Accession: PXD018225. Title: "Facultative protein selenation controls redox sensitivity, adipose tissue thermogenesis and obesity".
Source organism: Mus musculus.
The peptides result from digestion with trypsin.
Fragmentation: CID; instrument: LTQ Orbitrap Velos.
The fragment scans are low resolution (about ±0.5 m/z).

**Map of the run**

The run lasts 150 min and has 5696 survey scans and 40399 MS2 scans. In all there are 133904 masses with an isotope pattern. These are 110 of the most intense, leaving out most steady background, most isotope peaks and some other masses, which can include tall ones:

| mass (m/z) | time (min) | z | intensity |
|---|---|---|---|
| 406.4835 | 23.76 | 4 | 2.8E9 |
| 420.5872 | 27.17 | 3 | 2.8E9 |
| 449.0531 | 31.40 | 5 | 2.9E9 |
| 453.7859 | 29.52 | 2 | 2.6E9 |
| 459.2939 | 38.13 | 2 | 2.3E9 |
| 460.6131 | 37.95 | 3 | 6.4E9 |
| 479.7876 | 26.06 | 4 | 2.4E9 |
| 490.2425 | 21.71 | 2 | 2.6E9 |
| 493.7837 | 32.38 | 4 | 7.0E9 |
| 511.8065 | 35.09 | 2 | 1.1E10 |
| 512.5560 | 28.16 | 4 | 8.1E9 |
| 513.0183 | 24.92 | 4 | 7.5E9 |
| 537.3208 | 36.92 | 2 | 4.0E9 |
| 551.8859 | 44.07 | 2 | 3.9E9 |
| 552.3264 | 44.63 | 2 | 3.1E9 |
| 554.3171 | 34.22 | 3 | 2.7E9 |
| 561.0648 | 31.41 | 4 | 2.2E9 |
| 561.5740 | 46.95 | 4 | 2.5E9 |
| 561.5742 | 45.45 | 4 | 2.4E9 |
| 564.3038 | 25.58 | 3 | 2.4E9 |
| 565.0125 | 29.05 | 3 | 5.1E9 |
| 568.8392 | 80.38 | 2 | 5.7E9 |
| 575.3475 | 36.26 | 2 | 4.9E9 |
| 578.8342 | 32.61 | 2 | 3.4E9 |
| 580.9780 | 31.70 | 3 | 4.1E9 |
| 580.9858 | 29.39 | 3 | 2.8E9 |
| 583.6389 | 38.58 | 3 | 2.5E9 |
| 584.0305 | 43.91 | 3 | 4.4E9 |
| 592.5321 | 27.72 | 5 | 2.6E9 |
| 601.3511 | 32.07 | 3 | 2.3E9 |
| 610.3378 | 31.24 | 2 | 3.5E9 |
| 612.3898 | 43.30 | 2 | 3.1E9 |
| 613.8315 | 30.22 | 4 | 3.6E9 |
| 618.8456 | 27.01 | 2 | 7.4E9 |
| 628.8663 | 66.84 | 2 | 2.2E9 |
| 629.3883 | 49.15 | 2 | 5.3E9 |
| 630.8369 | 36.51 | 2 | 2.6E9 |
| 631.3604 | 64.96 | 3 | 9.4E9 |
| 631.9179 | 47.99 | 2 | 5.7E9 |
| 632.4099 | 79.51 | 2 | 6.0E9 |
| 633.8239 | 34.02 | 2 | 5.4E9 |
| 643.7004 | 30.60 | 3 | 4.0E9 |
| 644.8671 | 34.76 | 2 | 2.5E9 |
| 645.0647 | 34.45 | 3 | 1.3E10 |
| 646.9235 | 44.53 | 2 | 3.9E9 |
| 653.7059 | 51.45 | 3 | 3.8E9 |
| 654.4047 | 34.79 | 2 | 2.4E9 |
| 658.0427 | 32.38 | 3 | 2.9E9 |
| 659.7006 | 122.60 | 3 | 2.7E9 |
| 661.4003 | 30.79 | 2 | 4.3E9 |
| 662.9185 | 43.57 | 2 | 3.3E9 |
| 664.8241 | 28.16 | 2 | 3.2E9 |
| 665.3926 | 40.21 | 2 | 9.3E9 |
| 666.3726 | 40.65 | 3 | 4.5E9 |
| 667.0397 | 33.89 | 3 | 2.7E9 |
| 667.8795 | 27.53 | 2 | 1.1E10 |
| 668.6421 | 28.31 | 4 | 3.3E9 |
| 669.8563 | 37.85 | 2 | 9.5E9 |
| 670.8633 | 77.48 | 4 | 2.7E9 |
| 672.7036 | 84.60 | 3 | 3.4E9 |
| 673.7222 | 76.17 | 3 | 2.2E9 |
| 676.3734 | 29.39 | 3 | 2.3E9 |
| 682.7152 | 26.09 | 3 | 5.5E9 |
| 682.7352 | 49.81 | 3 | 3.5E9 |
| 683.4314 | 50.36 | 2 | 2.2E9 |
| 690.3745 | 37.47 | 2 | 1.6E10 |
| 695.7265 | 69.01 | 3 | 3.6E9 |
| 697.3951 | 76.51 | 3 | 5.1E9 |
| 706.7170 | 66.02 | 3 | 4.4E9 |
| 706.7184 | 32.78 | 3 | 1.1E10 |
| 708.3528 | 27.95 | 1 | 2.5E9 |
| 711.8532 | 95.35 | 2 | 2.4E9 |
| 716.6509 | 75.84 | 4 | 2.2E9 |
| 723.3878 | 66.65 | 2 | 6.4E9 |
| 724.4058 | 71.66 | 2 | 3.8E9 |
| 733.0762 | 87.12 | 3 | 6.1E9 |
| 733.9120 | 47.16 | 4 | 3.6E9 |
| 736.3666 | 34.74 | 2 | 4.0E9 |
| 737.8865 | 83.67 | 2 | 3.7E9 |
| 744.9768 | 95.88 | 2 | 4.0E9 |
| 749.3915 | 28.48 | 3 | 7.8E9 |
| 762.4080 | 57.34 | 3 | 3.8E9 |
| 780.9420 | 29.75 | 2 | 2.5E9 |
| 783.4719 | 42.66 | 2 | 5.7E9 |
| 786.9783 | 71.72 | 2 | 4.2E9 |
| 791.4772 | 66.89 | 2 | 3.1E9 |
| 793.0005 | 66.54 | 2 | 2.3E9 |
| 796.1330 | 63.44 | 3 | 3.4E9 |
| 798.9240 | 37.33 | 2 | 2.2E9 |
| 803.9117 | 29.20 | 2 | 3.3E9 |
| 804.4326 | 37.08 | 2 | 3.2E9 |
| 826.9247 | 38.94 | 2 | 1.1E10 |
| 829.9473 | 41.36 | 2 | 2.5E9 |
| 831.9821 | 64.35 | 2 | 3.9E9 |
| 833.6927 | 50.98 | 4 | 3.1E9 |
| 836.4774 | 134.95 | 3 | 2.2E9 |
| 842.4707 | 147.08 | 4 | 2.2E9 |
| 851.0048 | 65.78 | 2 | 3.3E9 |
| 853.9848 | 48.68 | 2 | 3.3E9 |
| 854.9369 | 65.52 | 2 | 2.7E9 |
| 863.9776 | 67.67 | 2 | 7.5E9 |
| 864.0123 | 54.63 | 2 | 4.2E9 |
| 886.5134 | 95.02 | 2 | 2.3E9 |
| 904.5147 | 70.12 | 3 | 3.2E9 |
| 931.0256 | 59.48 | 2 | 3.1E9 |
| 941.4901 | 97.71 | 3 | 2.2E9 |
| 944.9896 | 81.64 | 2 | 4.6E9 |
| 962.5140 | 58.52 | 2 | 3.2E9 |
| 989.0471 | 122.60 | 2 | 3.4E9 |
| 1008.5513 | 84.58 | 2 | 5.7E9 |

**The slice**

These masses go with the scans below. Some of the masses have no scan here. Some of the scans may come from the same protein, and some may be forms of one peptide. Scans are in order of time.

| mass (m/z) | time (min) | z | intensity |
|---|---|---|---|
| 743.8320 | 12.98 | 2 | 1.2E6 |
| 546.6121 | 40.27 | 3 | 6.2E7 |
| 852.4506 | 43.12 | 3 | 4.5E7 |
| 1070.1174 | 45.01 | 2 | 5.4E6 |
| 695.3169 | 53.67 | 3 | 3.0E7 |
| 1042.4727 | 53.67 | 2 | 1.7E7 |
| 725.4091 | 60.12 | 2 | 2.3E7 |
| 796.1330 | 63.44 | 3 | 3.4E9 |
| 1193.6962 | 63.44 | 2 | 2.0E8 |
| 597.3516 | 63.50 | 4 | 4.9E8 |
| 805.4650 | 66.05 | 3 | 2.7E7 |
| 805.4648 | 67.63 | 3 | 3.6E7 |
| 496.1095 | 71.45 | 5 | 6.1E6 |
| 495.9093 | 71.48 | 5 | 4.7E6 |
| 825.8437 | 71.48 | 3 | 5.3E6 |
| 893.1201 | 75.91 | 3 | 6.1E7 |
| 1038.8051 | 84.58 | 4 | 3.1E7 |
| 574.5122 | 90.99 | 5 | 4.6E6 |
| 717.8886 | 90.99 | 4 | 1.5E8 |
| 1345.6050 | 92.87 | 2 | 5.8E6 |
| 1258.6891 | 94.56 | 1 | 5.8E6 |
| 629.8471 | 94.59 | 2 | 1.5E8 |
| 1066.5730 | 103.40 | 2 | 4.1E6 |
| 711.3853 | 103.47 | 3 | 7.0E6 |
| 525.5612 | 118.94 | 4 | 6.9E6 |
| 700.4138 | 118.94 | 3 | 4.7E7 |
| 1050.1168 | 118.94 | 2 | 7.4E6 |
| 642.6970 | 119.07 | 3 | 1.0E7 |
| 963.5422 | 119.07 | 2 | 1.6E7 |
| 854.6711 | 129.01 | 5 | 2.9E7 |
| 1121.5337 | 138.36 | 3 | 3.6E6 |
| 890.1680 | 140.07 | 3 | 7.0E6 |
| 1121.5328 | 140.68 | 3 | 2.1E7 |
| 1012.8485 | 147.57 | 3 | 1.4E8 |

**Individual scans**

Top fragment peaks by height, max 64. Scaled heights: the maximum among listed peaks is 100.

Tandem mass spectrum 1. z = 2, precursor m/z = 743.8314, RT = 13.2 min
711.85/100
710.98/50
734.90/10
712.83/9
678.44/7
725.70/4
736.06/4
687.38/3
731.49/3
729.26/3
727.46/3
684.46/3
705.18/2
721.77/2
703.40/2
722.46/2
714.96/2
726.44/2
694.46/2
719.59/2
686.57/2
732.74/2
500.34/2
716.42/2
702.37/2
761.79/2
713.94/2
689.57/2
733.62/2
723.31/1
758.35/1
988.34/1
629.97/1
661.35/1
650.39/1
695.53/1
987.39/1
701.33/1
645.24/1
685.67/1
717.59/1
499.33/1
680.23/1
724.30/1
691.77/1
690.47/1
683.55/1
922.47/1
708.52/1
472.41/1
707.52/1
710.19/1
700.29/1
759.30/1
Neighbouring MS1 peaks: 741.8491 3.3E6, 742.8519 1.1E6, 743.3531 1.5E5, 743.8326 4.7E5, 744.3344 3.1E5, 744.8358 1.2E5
Candidate peptides:
1. (+229.16)-QYEM(+15.99)GEC(+125.05)TR (90%)
Annotation: precursor-H2O++ (734.90)

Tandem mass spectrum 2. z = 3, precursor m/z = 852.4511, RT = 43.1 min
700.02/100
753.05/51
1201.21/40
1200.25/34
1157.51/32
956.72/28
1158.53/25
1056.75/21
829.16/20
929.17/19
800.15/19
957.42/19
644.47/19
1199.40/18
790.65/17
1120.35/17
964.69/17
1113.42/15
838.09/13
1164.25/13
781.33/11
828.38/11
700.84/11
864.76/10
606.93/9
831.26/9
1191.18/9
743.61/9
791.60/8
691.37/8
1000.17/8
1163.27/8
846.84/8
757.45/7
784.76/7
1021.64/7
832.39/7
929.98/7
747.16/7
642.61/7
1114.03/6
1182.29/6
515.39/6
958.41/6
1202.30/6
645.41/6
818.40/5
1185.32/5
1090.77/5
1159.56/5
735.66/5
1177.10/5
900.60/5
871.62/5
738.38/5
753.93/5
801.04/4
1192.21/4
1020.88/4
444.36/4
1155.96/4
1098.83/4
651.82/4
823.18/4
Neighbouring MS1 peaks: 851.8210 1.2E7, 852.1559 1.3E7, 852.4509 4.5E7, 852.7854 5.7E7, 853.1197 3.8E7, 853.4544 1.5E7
Candidate peptides:
1. (+229.16)-TLAEINANRADAEEEAATRIPA (99%)
Annotation: b11++ (700.02) | b19+++ (753.05) | y11+ (1157.51) | y18++ (956.72) | y11+ M+1 (1158.53) | y20++ (1056.75) | b15++ (929.17) | b13++ (800.15) | y9+ (957.42) | b16++ (964.69) | y21++ (1113.42) | y8+ (828.38) | b14++ (864.76) | b9++ (606.93) | b17++ (1000.17) | b5+ (757.45) | b3+ (515.39) | y9+ M+1 (958.41) | y19++ (1020.88) | b2+ (444.36)

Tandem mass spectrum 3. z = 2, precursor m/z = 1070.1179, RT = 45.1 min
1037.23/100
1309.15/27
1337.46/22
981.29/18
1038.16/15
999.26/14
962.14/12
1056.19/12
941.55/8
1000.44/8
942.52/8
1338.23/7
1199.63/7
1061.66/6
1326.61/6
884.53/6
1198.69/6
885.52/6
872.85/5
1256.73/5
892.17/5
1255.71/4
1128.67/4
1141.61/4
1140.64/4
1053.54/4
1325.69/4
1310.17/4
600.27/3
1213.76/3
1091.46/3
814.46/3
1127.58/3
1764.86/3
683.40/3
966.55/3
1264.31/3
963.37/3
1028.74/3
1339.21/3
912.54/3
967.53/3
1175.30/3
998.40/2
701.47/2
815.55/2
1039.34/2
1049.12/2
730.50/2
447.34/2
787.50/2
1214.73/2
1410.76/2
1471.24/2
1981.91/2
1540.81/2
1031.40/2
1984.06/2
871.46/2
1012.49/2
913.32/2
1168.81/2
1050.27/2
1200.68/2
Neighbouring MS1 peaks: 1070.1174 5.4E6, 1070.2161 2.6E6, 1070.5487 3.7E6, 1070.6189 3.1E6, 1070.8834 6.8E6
Candidate peptides:
1. (+229.16)-LQETLGQAGAGPGPSVAK(+229.16) (99%)
Annotation: y8+ (941.55) | y7+ (884.53) | b10+ (1198.69) | b11+ (1255.71) | y11+ (1140.64) | b8-NH3+ (1053.54) | y13+ (1325.69) | b3+ (600.27) | b5+ (814.46) | b9+ (1127.58) | b4-H2O+ (683.40) | b4+ (701.47) | y5+ (730.50) | y2+ (447.34) | y6+ (787.50) | b6+ (871.46)

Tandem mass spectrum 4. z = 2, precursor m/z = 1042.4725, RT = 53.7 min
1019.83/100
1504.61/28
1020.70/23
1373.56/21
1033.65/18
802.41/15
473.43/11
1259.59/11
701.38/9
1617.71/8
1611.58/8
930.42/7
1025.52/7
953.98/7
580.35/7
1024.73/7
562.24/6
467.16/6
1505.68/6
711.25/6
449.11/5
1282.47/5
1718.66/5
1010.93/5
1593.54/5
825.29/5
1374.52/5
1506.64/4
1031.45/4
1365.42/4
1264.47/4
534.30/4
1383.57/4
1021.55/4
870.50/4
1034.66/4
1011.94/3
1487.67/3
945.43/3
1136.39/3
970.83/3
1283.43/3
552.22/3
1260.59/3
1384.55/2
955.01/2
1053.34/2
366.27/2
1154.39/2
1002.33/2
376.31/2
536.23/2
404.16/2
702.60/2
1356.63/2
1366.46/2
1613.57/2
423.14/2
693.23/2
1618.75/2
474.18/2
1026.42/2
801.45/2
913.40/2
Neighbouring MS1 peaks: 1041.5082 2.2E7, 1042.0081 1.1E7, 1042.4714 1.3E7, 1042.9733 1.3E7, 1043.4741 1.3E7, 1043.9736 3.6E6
Candidate peptides:
1. C(+125.05)HTIMNC(+125.05)TQTC(+125.05)PK(+229.16) (99%)
Annotation: y9+ (1504.61) | y8+ (1373.56) | precursor-H2O++ (1033.65) | y4+ (802.41) | y2+ (473.43) | y7+ (1259.59) | y3+ (701.38) | y10+ (1617.71) | b11+ (1611.58) | y5+ (930.42) | b4+ (580.35) | b4-H2O+ (562.24) | b3+ (467.16) | y9+ M+1 (1505.68) | b5+ (711.25) | b3-H2O+ (449.11) | b9+ (1282.47) | b11-H2O+ (1593.54) | b6+ (825.29) | y8+ M+1 (1374.52) | y6+ (1031.45) | b10-H2O+ (1365.42) | b9-H2O+ (1264.47) | b10+ (1383.57) | y9-NH3+ (1487.67) | b8-H2O+ (1136.39) | b9+ M+1 (1283.43) | a4+ (552.22) | y7+ M+1 (1260.59) | b10+ M+1 (1384.55) | b7+ (1053.34) | b8+ (1154.39) | y1+ (376.31) | y8-NH3+ (1356.63) | b5-H2O+ (693.23) | y10+ M+1 (1618.75) | y5-NH3+ (913.40)

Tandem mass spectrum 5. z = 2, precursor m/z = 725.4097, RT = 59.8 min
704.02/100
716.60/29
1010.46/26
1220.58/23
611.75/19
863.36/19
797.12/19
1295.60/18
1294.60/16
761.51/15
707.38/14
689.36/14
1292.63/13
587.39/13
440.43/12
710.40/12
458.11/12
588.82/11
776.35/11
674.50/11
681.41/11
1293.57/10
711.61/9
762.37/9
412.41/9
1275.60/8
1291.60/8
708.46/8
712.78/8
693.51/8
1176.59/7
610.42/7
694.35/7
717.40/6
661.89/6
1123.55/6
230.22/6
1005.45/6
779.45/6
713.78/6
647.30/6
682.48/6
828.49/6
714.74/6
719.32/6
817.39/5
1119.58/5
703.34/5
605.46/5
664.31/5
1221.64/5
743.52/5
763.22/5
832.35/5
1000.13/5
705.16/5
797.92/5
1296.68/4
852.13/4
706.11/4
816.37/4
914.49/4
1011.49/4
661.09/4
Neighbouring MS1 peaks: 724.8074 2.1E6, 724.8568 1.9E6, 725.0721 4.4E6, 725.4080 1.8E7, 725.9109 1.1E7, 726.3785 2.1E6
Candidate peptides:
1. (+229.16)-PIFSSPFNGVR (99%)
Annotation: precursor-H2O++ (716.60) | y9+ (1010.46) | y8+ (863.36) | b5+ (761.51) | y6+ (689.36) | b3+ (587.39) | b2+ (440.43) | y7+ (776.35) | b4+ (674.50) | b5+ M+1 (762.37) | a2+ (412.41) | b10+ (1275.60) | b9+ (1176.59) | y10+ (1123.55) | b7+ (1005.45) | b8+ (1119.58) | b5-H2O+ (743.52) | y9+ M+1 (1011.49)

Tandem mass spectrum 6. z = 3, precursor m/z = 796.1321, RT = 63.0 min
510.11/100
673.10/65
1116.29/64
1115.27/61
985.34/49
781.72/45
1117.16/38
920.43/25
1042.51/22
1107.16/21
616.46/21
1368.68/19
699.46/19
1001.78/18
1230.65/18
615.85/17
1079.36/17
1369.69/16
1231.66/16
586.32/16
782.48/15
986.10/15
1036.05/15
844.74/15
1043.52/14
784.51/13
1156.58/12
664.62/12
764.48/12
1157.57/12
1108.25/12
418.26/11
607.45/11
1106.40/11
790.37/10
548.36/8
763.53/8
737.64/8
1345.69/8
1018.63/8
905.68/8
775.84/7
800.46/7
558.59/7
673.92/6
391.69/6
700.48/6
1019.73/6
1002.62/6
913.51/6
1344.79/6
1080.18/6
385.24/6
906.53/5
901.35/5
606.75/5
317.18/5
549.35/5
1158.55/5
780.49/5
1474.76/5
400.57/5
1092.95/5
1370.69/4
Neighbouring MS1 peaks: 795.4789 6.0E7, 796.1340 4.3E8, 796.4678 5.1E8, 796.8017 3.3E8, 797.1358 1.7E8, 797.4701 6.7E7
Candidate peptides:
1. (+229.16)-STPAITLENPDIK(+229.16)YPLR (99%)
Annotation: y6++ (510.11) | y9++ (673.10) | y15++ (985.34) | b13++ (920.43) | b8+ (1042.51) | b11+ (1368.68) | b5+ (699.46) | b14++ (1001.78) | y8+ (1230.65) | y8++ (615.85) | b11+ M+1 (1369.69) | y8+ M+1 (1231.66) | b4+ (586.32) | y16++ (1036.05) | y12++ (844.74) | b8+ M+1 (1043.52) | b9+ (1156.58) | b2+ (418.26) | b16++ (1106.40) | precursor-H2O+++ (790.37) | y4+ (548.36) | y10++ (737.64) | y6+ (1018.63) | y5+ (905.68) | b6+ (800.46) | b5+ M+1 (700.48) | y6+ M+1 (1019.73) | b7+ (913.51) | y9+ (1344.79) | y3+ (385.24) | y5+ M+1 (906.53) | y13++ (901.35) | b1+ (317.18)

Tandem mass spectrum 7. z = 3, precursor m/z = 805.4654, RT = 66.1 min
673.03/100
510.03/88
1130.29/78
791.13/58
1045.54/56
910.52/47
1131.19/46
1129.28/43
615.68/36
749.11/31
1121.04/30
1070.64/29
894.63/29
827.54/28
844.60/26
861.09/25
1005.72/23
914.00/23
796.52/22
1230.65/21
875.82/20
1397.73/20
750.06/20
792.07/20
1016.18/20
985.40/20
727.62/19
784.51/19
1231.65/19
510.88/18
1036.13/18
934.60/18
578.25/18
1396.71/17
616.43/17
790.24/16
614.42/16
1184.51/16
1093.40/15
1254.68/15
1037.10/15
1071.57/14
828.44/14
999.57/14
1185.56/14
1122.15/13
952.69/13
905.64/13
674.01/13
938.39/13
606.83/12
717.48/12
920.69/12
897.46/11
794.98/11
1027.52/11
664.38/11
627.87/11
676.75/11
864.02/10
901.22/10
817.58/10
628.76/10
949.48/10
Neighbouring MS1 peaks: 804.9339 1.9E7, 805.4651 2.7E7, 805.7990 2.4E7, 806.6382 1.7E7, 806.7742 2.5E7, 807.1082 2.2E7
Against scan 6, this peptide measures about 28.00 Da heavier. Recurring here: scan 6's y5+, y6++, y8+, y8++, y9++, y12++, y13++ and y15++. Moved by the same mass: that scan's b4+ to 614.42, b5+ to 727.62, b8+ to 1070.64, b9+ to 1184.51, b11+ to 1396.71.
Candidate peptides:
1. (+229.16)-S(+27.99)TPAITLENPDIK(+229.16)YPLR (55%)
2. (+229.16)-ST(+27.99)PAITLENPDIK(+229.16)YPLR (30%)
Localization is not certain.
Annotation, taking the likeliest candidate: y9++ (673.03) | y6++ (510.03) | y8++ (615.68) | b16++ (1121.04) | b8+ (1070.64) | y12++ (844.60) | y8+ (1230.65) | y15++ (985.40) | b5+ (727.62) | y8+ M+1 (1231.65) | b11+ (1396.71) | b4+ (614.42) | b9+ (1184.51) | b8+ M+1 (1071.57) | b9+ M+1 (1185.56) | y5+ (905.64) | y13++ (901.22)

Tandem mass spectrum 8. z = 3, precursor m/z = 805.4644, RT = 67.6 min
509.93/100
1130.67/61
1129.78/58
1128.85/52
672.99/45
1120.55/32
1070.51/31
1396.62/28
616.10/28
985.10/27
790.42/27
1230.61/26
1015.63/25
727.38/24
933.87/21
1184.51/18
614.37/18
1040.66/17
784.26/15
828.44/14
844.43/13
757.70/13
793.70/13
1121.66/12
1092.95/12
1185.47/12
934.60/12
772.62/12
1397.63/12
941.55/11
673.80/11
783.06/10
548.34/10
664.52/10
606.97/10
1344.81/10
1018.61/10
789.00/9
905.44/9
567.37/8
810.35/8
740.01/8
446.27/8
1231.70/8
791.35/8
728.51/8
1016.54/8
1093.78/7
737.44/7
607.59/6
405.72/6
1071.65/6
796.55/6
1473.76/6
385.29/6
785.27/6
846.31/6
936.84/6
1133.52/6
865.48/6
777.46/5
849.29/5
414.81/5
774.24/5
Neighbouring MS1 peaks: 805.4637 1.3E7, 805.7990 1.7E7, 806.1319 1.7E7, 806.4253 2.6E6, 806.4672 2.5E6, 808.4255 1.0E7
Against scan 6, this peptide measures about 28.00 Da heavier. Recurring here: scan 6's y6++, y8+, y8++, y9+, y9++, y10++, y12++ and y15++. Moved by the same mass: scan 6's b2+ to 446.27, b4+ to 614.37, b5+ to 727.38, b6+ to 828.44, b7+ to 941.55.
Candidate peptides:
1. (+229.16)-S(+27.99)TPAITLENPDIK(+229.16)YPLR (60%)
2. (+229.16)-ST(+27.99)PAITLENPDIK(+229.16)YPLR (30%)
Localization is not certain.
Annotation, taking the likeliest candidate: y6++ (509.93) | y9++ (672.99) | b16++ (1120.55) | b8+ (1070.51) | b11+ (1396.62) | y8++ (616.10) | y15++ (985.10) | y8+ (1230.61) | b14++ (1015.63) | b5+ (727.38) | b13++ (933.87) | b9+ (1184.51) | b4+ (614.37) | b6+ (828.44) | y12++ (844.43) | y11++ (793.70) | b9+ M+1 (1185.47) | b11+ M+1 (1397.63) | b7+ (941.55) | y4+ (548.34) | y8-H2O++ (606.97) | y9+ (1344.81) | y6+ (1018.61) | y5+ (905.44) | y7++ (567.37) | b6-H2O+ (810.35) | b2+ (446.27) | y8+ M+1 (1231.70) | b5+ M+1 (728.51) | y10++ (737.44) | b8+ M+1 (1071.65) | y10+ (1473.76) | y3+ (385.29) | y7+ (1133.52) | b6++ (414.81)

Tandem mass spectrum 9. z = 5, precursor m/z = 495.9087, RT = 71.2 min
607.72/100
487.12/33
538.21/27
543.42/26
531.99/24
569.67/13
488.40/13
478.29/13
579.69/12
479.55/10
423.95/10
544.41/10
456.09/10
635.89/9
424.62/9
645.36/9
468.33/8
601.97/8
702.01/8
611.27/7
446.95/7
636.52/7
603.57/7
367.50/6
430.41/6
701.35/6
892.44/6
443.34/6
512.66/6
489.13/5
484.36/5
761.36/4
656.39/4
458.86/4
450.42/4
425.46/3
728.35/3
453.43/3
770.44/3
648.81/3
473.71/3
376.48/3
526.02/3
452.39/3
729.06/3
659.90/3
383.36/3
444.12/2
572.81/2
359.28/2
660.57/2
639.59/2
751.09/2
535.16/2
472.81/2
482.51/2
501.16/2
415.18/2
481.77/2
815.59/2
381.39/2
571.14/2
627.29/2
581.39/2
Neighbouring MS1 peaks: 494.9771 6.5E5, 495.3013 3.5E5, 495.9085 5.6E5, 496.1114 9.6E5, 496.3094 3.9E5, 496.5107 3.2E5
Candidate peptides:
1. (+229.16)-AELINIHHLMVELK(+229.16)K(+229.16) (99%)
Annotation: y11+++ (607.72) | y5++ or b12-H2O+++ (538.21) | b3+ (543.42) | y9+++ (531.99) | y10+++ (569.67) | y4++ (488.40) | b8++ (579.69) | y3++ (423.95) | b3+ M+1 (544.41) | b9++ (635.89) | b9+++ (424.62) | y12+++ (645.36) | b10+++ (468.33) | b4+ (656.39) | b5+ (770.44) | y7++ (659.90)

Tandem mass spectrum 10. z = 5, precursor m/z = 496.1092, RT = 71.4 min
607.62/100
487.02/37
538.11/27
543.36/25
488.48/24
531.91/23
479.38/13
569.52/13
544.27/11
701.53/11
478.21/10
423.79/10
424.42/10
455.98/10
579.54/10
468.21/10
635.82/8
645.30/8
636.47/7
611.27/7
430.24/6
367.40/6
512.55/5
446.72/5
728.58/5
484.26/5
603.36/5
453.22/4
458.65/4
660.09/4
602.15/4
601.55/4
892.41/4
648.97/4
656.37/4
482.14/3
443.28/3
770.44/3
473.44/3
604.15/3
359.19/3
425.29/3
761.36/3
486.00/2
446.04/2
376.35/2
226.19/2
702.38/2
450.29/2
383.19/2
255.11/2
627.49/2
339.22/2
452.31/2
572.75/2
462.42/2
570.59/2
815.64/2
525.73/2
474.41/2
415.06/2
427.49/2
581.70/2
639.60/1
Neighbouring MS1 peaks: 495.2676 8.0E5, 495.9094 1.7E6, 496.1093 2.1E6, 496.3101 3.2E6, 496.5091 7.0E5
Candidate peptides:
1. (+229.16)-AELINIHHLMVELK(+229.16)K(+229.16) isolated at M+1 (99%)
Annotation: y11+++ (607.62) | y5++ or b12-H2O+++ (538.11) | b3+ (543.36) | y4++ (488.48) | y9+++ (531.91) | y10+++ (569.52) | b3+ M+1 (544.27) | b10++ (701.53) | y3++ (423.79) | b8++ (579.54) | b10+++ (468.21) | b9++ (635.82) | b2+ (430.24) | y8++ (728.58) | y7++ (660.09) | b4+ (656.37) | b5+ (770.44) | y1+ (376.35)

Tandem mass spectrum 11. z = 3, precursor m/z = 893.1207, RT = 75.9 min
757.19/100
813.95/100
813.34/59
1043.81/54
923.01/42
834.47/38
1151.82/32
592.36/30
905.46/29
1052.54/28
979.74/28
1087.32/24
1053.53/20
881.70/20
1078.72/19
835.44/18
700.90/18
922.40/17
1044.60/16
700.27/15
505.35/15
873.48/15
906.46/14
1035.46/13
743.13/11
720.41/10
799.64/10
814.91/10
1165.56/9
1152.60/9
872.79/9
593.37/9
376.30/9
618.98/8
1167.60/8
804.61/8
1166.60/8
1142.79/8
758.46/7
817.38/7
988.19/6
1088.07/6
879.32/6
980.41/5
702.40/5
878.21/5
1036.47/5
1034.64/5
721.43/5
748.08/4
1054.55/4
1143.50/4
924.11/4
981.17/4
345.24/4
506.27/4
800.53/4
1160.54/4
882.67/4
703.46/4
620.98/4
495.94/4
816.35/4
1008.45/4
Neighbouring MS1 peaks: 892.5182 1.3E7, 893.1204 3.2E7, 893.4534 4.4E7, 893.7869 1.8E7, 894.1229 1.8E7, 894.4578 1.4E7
Candidate peptides:
1. (+229.16)-DPNDHTVC(+125.05)YLLFANQSEK(+229.16) (99%)
Annotation: b10++ (757.19) | b11++ (813.34) | b15++ (1043.81) | y5+ (834.47) | b17++ (1151.82) | y3+ (592.36) | y6+ (905.46) | y7+ (1052.54) | b14++ (979.74) | b16++ (1087.32) | y7+ M+1 (1053.53) | b13++ (922.40) | b9++ (700.27) | y2+ (505.35) | y6+ M+1 (906.46) | y7-NH3+ or b15-NH3++ (1035.46) | y4+ (720.41) | y8+ (1165.56) | y3+ M+1 (593.37) | y1+ (376.30) | b8++ (618.98) | y8+ M+1 (1166.60) | y4-H2O+ (702.40) | b1+ (345.24) | y2+ M+1 (506.27) | b7+ (1008.45)

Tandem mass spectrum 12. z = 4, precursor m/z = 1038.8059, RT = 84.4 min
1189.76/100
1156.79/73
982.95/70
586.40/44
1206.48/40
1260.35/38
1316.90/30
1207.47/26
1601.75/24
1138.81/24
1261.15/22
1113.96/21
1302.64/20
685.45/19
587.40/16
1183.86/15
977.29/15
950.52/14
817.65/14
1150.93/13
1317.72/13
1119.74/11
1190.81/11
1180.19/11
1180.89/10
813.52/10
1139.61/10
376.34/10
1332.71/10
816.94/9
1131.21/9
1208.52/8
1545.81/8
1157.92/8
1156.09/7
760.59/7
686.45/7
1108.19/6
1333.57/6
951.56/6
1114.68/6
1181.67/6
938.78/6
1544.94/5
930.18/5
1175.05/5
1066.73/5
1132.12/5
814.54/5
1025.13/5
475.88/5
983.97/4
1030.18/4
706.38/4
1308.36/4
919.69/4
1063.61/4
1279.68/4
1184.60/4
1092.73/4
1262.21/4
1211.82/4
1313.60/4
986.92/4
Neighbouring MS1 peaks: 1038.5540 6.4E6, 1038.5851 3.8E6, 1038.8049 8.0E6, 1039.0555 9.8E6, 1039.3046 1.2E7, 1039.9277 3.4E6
Candidate peptides: no peptide assigned

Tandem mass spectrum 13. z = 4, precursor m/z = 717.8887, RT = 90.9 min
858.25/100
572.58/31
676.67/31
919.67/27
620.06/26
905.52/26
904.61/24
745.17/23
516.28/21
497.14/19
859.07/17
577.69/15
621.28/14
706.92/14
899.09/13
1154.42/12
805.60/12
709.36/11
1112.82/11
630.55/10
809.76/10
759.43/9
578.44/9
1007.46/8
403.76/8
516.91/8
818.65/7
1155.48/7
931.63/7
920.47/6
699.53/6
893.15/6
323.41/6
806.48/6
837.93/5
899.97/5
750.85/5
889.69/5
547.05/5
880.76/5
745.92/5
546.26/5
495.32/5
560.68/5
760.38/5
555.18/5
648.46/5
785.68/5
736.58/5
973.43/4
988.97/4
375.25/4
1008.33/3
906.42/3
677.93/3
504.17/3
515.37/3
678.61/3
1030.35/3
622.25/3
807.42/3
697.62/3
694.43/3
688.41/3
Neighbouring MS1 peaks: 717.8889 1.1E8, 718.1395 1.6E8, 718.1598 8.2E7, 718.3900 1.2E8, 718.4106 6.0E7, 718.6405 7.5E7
Candidate peptides:
1. (+229.16)-C(+125.05)GYAGSNFPEHIFPALVGRPIIR (99%)
Annotation: y15++ (858.25) | y15+++ (572.58) | y12++ (676.67) | y11++ (620.06) | y8-H2O+ (905.52) | y13++ (745.17) | b2-H2O+ or y13+++ (497.14) | b22+++ (899.09) | b8+ (1154.42) | y14++ (809.76) | b11++ (759.43) | b7+ (1007.46) | b8+ M+1 (1155.48) | y16++ (931.63) | b15++ (973.43) | b7+ M+1 (1008.33) | y8-H2O+ M+1 (906.42) | b2+ (515.37) | y6-NH3+ (694.43)

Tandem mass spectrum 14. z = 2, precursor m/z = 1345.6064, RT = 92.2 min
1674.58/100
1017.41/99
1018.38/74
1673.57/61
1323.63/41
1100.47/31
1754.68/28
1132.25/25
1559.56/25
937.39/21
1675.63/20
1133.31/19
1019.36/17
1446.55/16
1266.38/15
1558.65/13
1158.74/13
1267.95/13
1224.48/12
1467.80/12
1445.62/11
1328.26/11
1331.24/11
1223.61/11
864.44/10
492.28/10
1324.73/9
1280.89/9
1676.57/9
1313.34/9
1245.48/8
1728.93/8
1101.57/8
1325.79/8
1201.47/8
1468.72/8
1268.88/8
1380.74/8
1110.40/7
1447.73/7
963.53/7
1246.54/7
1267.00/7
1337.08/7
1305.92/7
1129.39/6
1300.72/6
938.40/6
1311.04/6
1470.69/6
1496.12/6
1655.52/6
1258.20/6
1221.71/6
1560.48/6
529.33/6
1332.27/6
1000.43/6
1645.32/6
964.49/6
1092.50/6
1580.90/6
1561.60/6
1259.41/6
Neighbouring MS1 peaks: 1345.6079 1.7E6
Candidate peptides:
1. (+229.16)-EGIC(+125.05)GSC(+125.05)AMNIN(+0.98)GGNTLAC(+125.05)TR (75%)
2. none of these (25%)
Annotation: y9+ (1017.41) | y9+ M+1 (1018.38) | b12+ (1673.57) | y10+ (1132.25) | y10+ M+1 (1133.31) | b11+ (1558.65) | b10+ (1445.62) | b9+ (1331.24) | b9-H2O+ (1313.34) | y11+ (1245.48) | y11+ M+1 (1246.54) | b7+ (1129.39) | b12-H2O+ (1655.52) | b3+ (529.33) | b9+ M+1 (1332.27) | y9-NH3+ (1000.43)

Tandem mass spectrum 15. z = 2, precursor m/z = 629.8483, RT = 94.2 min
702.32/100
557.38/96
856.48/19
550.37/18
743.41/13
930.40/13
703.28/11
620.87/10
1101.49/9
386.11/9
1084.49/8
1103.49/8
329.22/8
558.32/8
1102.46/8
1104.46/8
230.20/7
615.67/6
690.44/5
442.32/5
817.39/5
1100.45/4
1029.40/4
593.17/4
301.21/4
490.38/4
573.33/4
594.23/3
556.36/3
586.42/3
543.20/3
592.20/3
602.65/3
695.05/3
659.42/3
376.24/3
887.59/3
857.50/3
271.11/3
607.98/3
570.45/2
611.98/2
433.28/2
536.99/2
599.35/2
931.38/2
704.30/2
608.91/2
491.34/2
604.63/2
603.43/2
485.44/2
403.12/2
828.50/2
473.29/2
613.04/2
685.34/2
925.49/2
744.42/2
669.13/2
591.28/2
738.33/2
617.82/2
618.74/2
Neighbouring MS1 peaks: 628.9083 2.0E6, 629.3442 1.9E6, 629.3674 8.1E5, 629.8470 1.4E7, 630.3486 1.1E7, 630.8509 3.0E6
Candidate peptides:
1. (+229.16)-VLDWIC(+125.05)R (99%)
Annotation: y4+ (702.32) | b3+ (557.38) | b5+ (856.48) | b4+ (743.41) | y6+ (930.40) | y4+ M+1 (703.28) | precursor-H2O++ (620.87) | y2-NH3+ (386.11) | b6+ (1084.49) | b1+ (329.22) | b3+ M+1 (558.32) | b2+ (442.32) | y5+ (817.39) | a1+ (301.21) | b5+ M+1 (857.50) | y6+ M+1 (931.38) | y2+ (403.12) | b4+ M+1 (744.42)

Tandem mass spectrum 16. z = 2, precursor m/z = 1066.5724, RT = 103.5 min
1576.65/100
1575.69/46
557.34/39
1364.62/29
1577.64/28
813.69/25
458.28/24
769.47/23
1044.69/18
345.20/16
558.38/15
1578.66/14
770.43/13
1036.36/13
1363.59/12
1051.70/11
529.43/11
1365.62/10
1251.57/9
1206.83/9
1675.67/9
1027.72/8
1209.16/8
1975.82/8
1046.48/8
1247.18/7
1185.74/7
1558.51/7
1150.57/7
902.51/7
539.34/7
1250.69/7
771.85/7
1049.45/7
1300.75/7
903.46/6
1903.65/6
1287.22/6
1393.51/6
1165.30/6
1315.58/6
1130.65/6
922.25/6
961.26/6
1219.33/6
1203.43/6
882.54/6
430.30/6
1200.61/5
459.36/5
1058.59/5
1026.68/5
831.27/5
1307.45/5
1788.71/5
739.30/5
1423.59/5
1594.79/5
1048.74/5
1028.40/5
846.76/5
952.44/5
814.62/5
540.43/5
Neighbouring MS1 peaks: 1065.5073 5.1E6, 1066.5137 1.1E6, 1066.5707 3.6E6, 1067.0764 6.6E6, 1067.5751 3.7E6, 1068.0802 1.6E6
Candidate peptides:
1. (+229.16)-DLVPDLSNFYAQ(+0.98)YK(+229.16) (95%)
Annotation: b12-NH3+ (1576.65) | y11+ (1575.69) | b3+ (557.34) | b12-NH3+ M+1 (1577.64) | b2+ (458.28) | b5+ (769.47) | b1+ (345.20) | b3+ M+1 (558.38) | b5+ M+1 (770.43) | y9+ (1363.59) | a3+ (529.43) | y5+ (902.51) | y8+ (1250.69) | y6+ (1049.45) | b6+ (882.54) | a2+ (430.30) | b2+ M+1 (459.36) | y4+ (739.30)

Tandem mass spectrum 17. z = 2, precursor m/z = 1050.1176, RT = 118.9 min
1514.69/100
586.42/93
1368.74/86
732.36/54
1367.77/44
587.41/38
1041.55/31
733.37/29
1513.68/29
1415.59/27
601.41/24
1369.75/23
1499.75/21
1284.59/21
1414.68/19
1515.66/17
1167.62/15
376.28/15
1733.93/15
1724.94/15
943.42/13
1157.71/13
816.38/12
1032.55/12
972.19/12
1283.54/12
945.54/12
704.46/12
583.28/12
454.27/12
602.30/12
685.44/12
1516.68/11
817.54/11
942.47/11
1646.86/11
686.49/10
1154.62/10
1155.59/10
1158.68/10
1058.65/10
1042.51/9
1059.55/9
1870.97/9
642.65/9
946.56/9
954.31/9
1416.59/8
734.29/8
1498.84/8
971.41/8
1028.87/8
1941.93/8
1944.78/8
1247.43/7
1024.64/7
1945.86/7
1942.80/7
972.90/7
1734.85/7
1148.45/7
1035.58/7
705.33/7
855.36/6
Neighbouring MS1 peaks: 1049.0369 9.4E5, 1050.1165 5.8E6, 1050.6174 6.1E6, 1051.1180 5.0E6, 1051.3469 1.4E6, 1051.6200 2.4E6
Candidate peptides:
1. (+229.16)-HSFMPIVLEMVPLK(+229.16) (99%)
Annotation: y3+ (586.42) | b4+ (732.36) | y10+ (1367.77) | y3+ M+1 (587.41) | b4+ M+1 (733.37) | b11+ (1513.68) | b3+ (601.41) | b10+ (1414.68) | y1+ (376.28) | y8+ (1157.71) | y5+ (816.38) | b9+ (1283.54) | y6+ (945.54) | a4+ (704.46) | b3-H2O+ (583.28) | b2+ (454.27) | b3+ M+1 (602.30) | y4+ (685.44) | b6+ (942.47) | b8+ (1154.62) | y8+ M+1 (1158.68) | y7+ (1058.65) | y6+ M+1 (946.56) | y11+ (1498.84)

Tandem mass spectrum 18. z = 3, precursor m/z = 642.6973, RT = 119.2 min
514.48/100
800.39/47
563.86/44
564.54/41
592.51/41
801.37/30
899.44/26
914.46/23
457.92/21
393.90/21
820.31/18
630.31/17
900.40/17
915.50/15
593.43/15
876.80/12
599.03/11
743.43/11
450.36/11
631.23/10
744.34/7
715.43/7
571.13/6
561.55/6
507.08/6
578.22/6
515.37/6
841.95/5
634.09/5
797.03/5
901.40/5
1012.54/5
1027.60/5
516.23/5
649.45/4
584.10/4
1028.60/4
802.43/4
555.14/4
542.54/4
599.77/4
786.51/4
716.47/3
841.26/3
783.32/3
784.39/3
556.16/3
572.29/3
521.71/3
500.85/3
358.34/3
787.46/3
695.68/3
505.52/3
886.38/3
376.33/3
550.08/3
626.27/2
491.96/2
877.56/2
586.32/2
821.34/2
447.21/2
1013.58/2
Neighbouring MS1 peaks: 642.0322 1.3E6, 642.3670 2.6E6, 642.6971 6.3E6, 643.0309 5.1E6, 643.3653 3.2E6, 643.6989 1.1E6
Candidate peptides:
1. (+229.16)-SVLDAAQIVGLNC(+125.05)LR (99%)
Annotation: b8++ (514.48) | y6+ (800.39) | b9++ (563.86) | b10++ (592.51) | y6+ M+1 (801.37) | y7+ (899.44) | b7+ (914.46) | b7++ (457.92) | b6++ (393.90) | b13++ (820.31) | y4+ (630.31) | y7+ M+1 (900.40) | b7+ M+1 (915.50) | b14++ (876.80) | y5+ (743.43) | y7++ (450.36) | y5+ M+1 (744.34) | b5+ (715.43) | y8+ (1012.54) | b8+ (1027.60) | b6+ (786.51) | b5+ M+1 (716.47) | y8+ M+1 (1013.58)

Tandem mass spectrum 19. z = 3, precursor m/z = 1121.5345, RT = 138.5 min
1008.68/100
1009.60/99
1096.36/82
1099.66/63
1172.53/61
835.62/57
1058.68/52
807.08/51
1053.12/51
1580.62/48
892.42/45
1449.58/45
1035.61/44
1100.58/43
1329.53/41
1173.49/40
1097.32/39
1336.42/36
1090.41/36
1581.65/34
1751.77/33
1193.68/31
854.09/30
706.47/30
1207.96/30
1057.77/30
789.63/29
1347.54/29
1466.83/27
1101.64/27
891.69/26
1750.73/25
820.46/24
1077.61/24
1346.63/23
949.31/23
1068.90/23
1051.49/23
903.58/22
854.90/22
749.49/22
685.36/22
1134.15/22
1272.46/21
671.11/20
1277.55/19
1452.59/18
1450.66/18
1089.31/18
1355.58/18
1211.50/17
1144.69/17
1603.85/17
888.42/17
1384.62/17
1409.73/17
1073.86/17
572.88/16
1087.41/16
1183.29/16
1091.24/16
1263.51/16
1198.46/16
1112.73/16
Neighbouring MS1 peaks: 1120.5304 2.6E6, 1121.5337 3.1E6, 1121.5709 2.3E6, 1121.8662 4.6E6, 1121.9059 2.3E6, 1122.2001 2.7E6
Candidate peptides:
1. (+229.16)-FTLDC(+125.05)THPVEDGIMD(-18.01)AANFEQFLQER (75%)
2. none of these (25%)
Annotation: y8+ or y19++ (1096.36) | b7+ (1172.53) | b12++ (835.62) | b11++ (807.08) | y13+ (1580.62) | b13++ (892.42) | y12+ (1449.58) | b6+ (1035.61) | y22++ (1329.53) | b7+ M+1 (1173.49) | b21++ (1336.42) | y13+ M+1 (1581.65) | y15+ M+1 (1751.77) | b4+ (706.47) | b19++ (1207.96) | y15+ (1750.73) | y6+ (820.46) | y7+ (949.31) | b10++ (749.49) | b18++ (1134.15) | b20++ (1272.46) | y12+ M+1 (1450.66) | b22++ (1409.73) | b19-H2O++ (1198.46)

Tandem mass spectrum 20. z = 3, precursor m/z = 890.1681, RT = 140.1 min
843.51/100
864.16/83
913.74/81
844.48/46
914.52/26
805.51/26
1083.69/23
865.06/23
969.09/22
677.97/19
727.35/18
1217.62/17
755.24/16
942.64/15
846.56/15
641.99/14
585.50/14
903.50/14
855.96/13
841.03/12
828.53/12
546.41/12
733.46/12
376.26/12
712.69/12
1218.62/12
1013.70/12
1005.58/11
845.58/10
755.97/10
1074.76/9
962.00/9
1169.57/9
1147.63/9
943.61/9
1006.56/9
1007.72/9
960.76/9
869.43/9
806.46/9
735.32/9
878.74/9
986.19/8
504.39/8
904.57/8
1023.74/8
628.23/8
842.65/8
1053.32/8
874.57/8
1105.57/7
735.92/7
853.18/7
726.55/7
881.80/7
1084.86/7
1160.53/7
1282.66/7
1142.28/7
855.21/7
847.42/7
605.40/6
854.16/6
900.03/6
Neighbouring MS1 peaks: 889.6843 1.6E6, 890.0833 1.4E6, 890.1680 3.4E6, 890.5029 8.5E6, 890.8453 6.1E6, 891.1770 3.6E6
Candidate peptides:
1. (+229.16)-MLISSEDVLHS(+27.99)WAVPSLGLK(+229.16) (90%)
Annotation: y6+ (843.51) | b13++ (864.16) | b14++ (913.74) | y6+ M+1 (844.48) | b10++ (677.97) | b9+ (1217.62) | y7+ (942.64) | b12++ (828.53) | y3+ (546.41) | a5+ (733.46) | y1+ (376.26) | b9+ M+1 (1218.62) | y8+ (1013.70) | b7+ or b16++ (1005.58) | b15++ (962.00) | y7+ M+1 (943.61) | b11++ (735.32)

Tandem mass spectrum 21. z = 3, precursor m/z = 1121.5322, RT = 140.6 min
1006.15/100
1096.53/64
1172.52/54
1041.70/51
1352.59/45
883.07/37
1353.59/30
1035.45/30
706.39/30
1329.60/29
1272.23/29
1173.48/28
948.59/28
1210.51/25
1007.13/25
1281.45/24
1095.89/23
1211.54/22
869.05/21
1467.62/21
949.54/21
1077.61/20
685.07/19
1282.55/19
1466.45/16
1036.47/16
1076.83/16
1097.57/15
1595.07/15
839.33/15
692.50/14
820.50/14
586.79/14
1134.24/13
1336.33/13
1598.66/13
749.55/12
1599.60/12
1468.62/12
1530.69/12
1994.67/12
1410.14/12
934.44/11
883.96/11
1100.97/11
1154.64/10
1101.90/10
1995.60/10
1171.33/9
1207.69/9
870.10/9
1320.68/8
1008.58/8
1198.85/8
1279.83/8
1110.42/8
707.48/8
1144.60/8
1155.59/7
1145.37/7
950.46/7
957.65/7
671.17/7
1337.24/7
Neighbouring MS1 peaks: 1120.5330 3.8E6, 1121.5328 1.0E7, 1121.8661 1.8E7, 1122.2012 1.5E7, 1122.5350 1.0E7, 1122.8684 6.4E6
Candidate peptides:
1. (+229.16)-FTLDC(+125.05)THPVED(-18.01)GIMDAANFEQFLQER (75%)
2. (+229.16)-FTLDC(+125.05)THPVE(-18.01)DGIMDAANFEQFLQER (5%)
3. none of these (20%)
Localization is not certain.
Annotation, taking the likeliest candidate: b15++ (1006.15) | y8+ (1096.53) | b7+ (1172.52) | b16++ (1041.70) | y11+ (1352.59) | b13++ (883.07) | y11+ M+1 (1353.59) | b6+ (1035.45) | b4+ (706.39) | b20++ (1272.23) | b7+ M+1 (1173.48) | b14++ (948.59) | y9+ (1210.51) | y10+ (1281.45) | y19++ (1095.89) | y9+ M+1 (1211.54) | y12+ (1467.62) | b9++ (685.07) | y10+ M+1 (1282.55) | b23++ (1466.45) | b6+ M+1 (1036.47) | b17++ (1076.83) | y8+ M+1 (1097.57) | b25++ (1595.07) | y6+ (820.50) | b7++ (586.79) | b18++ (1134.24) | b21++ (1336.33) | y13+ (1598.66) | b10++ (749.55) | y13+ M+1 (1599.60) | y12+ M+1 (1468.62) | b24++ (1530.69) | b5+ (934.44) | b19++ (1207.69) | b4+ M+1 (707.48) | a7+ (1144.60)

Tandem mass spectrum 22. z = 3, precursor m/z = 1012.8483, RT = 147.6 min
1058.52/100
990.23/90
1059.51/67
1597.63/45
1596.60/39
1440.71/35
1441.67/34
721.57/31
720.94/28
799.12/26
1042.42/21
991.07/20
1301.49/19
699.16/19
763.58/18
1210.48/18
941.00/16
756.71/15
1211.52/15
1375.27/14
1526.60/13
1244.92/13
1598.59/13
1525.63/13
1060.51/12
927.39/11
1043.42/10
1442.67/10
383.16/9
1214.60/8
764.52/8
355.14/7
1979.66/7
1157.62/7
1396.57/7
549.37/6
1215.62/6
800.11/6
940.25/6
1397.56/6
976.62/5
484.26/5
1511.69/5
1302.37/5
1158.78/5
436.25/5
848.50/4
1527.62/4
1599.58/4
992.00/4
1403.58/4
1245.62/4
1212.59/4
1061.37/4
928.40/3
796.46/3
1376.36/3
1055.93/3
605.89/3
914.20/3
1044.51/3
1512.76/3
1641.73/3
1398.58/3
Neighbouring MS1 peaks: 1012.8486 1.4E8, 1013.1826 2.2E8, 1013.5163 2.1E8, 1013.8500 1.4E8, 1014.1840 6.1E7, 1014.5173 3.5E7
Candidate peptides:
1. (+229.16)-QC(+125.05)PIMDPAWEAPEGVPIDAIIFGGR (99%)
Annotation: y10+ (1058.52) | b15++ (990.23) | y10+ M+1 (1059.51) | b11+ M+1 (1597.63) | b11+ (1596.60) | y14+ (1440.71) | y14+ M+1 (1441.67) | y14++ (720.94) | b6+ (1042.42) | b21++ (1301.49) | b10++ (763.58) | b8+ (1210.48) | y15++ (756.71) | b8+ M+1 (1211.52) | b10+ M+1 (1526.60) | b20++ (1244.92) | b10+ (1525.63) | b5+ (927.39) | b6+ M+1 (1043.42) | y12+ (1214.60) | y11+ (1157.62) | b9+ (1396.57) | y5+ (549.37) | y12+ M+1 (1215.62) | b9+ M+1 (1397.56) | y15+ (1511.69) | y11+ M+1 (1158.78) | y4+ (436.25) | y8+ (848.50) | b23++ (1403.58) | b5+ M+1 (928.40) | b4+ (796.46) | y20++ (1055.93) | y17++ (914.20) | y15+ M+1 (1512.76)

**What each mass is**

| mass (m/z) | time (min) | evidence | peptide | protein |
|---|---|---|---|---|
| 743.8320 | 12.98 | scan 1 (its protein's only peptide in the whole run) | (+229.16)-QYEM(+15.99)GEC(+125.05)TR | U2af1 (or a close relative) (rests on one peptide) |
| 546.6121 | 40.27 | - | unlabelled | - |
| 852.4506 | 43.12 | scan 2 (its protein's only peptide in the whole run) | (+229.16)-TLAEINANRADAEEEAATRIPA | Dync1i2 (rests on one peptide) |
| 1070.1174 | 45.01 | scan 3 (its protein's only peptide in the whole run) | (+229.16)-LQETLGQAGAGPGPSVAK(+229.16) | Ptpn23 (rests on one peptide) |
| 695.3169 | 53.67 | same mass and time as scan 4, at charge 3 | C(+125.05)HTIMNC(+125.05)TQTC(+125.05)PK(+229.16) | Sdhb |
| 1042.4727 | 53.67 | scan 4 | C(+125.05)HTIMNC(+125.05)TQTC(+125.05)PK(+229.16) | Sdhb |
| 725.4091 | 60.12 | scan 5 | (+229.16)-PIFSSPFNGVR | Glb1 |
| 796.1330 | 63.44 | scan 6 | (+229.16)-STPAITLENPDIK(+229.16)YPLR | Cyb5r3 |
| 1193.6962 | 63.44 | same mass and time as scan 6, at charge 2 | (+229.16)-STPAITLENPDIK(+229.16)YPLR | Cyb5r3 |
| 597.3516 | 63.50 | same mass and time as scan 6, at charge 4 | (+229.16)-STPAITLENPDIK(+229.16)YPLR | Cyb5r3 |
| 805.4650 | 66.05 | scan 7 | (+229.16)-S(+27.99)TPAITLENPDIK(+229.16)YPLR (site uncertain) | Cyb5r3 |
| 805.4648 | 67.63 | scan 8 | (+229.16)-S(+27.99)TPAITLENPDIK(+229.16)YPLR (site uncertain) | Cyb5r3 |
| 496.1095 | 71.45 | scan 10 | (+229.16)-AELINIHHLMVELK(+229.16)K(+229.16) isolated at M+1 | Vps52 |
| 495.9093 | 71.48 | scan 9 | (+229.16)-AELINIHHLMVELK(+229.16)K(+229.16) | Vps52 |
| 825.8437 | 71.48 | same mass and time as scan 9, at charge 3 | (+229.16)-AELINIHHLMVELK(+229.16)K(+229.16) | Vps52 |
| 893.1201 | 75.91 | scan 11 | (+229.16)-DPNDHTVC(+125.05)YLLFANQSEK(+229.16) | Cyb5r3 |
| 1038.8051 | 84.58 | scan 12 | unlabelled | - |
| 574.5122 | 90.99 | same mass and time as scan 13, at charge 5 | (+229.16)-C(+125.05)GYAGSNFPEHIFPALVGRPIIR | Actr2 |
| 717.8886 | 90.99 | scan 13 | (+229.16)-C(+125.05)GYAGSNFPEHIFPALVGRPIIR | Actr2 |
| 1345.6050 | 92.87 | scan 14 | (+229.16)-EGIC(+125.05)GSC(+125.05)AMNIN(+0.98)GGNTLAC(+125.05)TR (uncertain) | Sdhb, if the peptide is right |
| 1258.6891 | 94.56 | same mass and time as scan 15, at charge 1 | (+229.16)-VLDWIC(+125.05)R | Pck2 |
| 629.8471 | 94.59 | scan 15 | (+229.16)-VLDWIC(+125.05)R | Pck2 |
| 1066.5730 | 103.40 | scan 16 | (+229.16)-DLVPDLSNFYAQ(+0.98)YK(+229.16) | Sdhb |
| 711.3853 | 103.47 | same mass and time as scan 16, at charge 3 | (+229.16)-DLVPDLSNFYAQ(+0.98)YK(+229.16) | Sdhb |
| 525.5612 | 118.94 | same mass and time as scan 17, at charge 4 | (+229.16)-HSFMPIVLEMVPLK(+229.16) | Mtco2 |
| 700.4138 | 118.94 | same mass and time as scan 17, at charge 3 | (+229.16)-HSFMPIVLEMVPLK(+229.16) | Mtco2 |
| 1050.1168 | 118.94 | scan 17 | (+229.16)-HSFMPIVLEMVPLK(+229.16) | Mtco2 |
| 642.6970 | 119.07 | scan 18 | (+229.16)-SVLDAAQIVGLNC(+125.05)LR | Hsph1 |
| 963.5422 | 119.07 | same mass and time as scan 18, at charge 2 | (+229.16)-SVLDAAQIVGLNC(+125.05)LR | Hsph1 |
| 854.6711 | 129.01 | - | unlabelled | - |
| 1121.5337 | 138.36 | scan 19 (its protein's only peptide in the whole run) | (+229.16)-FTLDC(+125.05)THPVEDGIMD(-18.01)AANFEQFLQER (uncertain) | Rpl22, if the peptide is right (rests on one peptide) |
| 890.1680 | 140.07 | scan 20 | (+229.16)-MLISSEDVLHS(+27.99)WAVPSLGLK(+229.16) | Mtco2 |
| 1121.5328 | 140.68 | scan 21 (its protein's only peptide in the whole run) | (+229.16)-FTLDC(+125.05)THPVED(-18.01)GIMDAANFEQFLQER (site uncertain) | Rpl22 (rests on one peptide) |
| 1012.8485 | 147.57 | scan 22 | (+229.16)-QC(+125.05)PIMDPAWEAPEGVPIDAIIFGGR | Pck2 |

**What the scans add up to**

- Scans 4 and 16: 2 peptides of Succinate dehydrogenase [ubiquinone] iron-sulfur subunit, mitochondrial (Sdhb, Q9CQA3). These scans cover residues 140-153 and 245-257 of its 282 residues. Scan 14 may belong here too.
- Scans 6, 7, 8 and 11: 2 peptides of NADH-cytochrome b5 reductase 3 (Cyb5r3, Q9DCN2). These scans cover residues 30-46 and 197-214 of its 301 residues.
- Scans 15 and 22: 2 peptides of Phosphoenolpyruvate carboxykinase [GTP], mitochondrial (Pck2, Q8BH04). These scans cover residues 430-454 and 554-560 of its 640 residues.
- Scans 17 and 20: 2 peptides of Cytochrome c oxidase subunit 2 (Mtco2, P00405). These scans cover residues 152-171 and 204-217 of its 227 residues.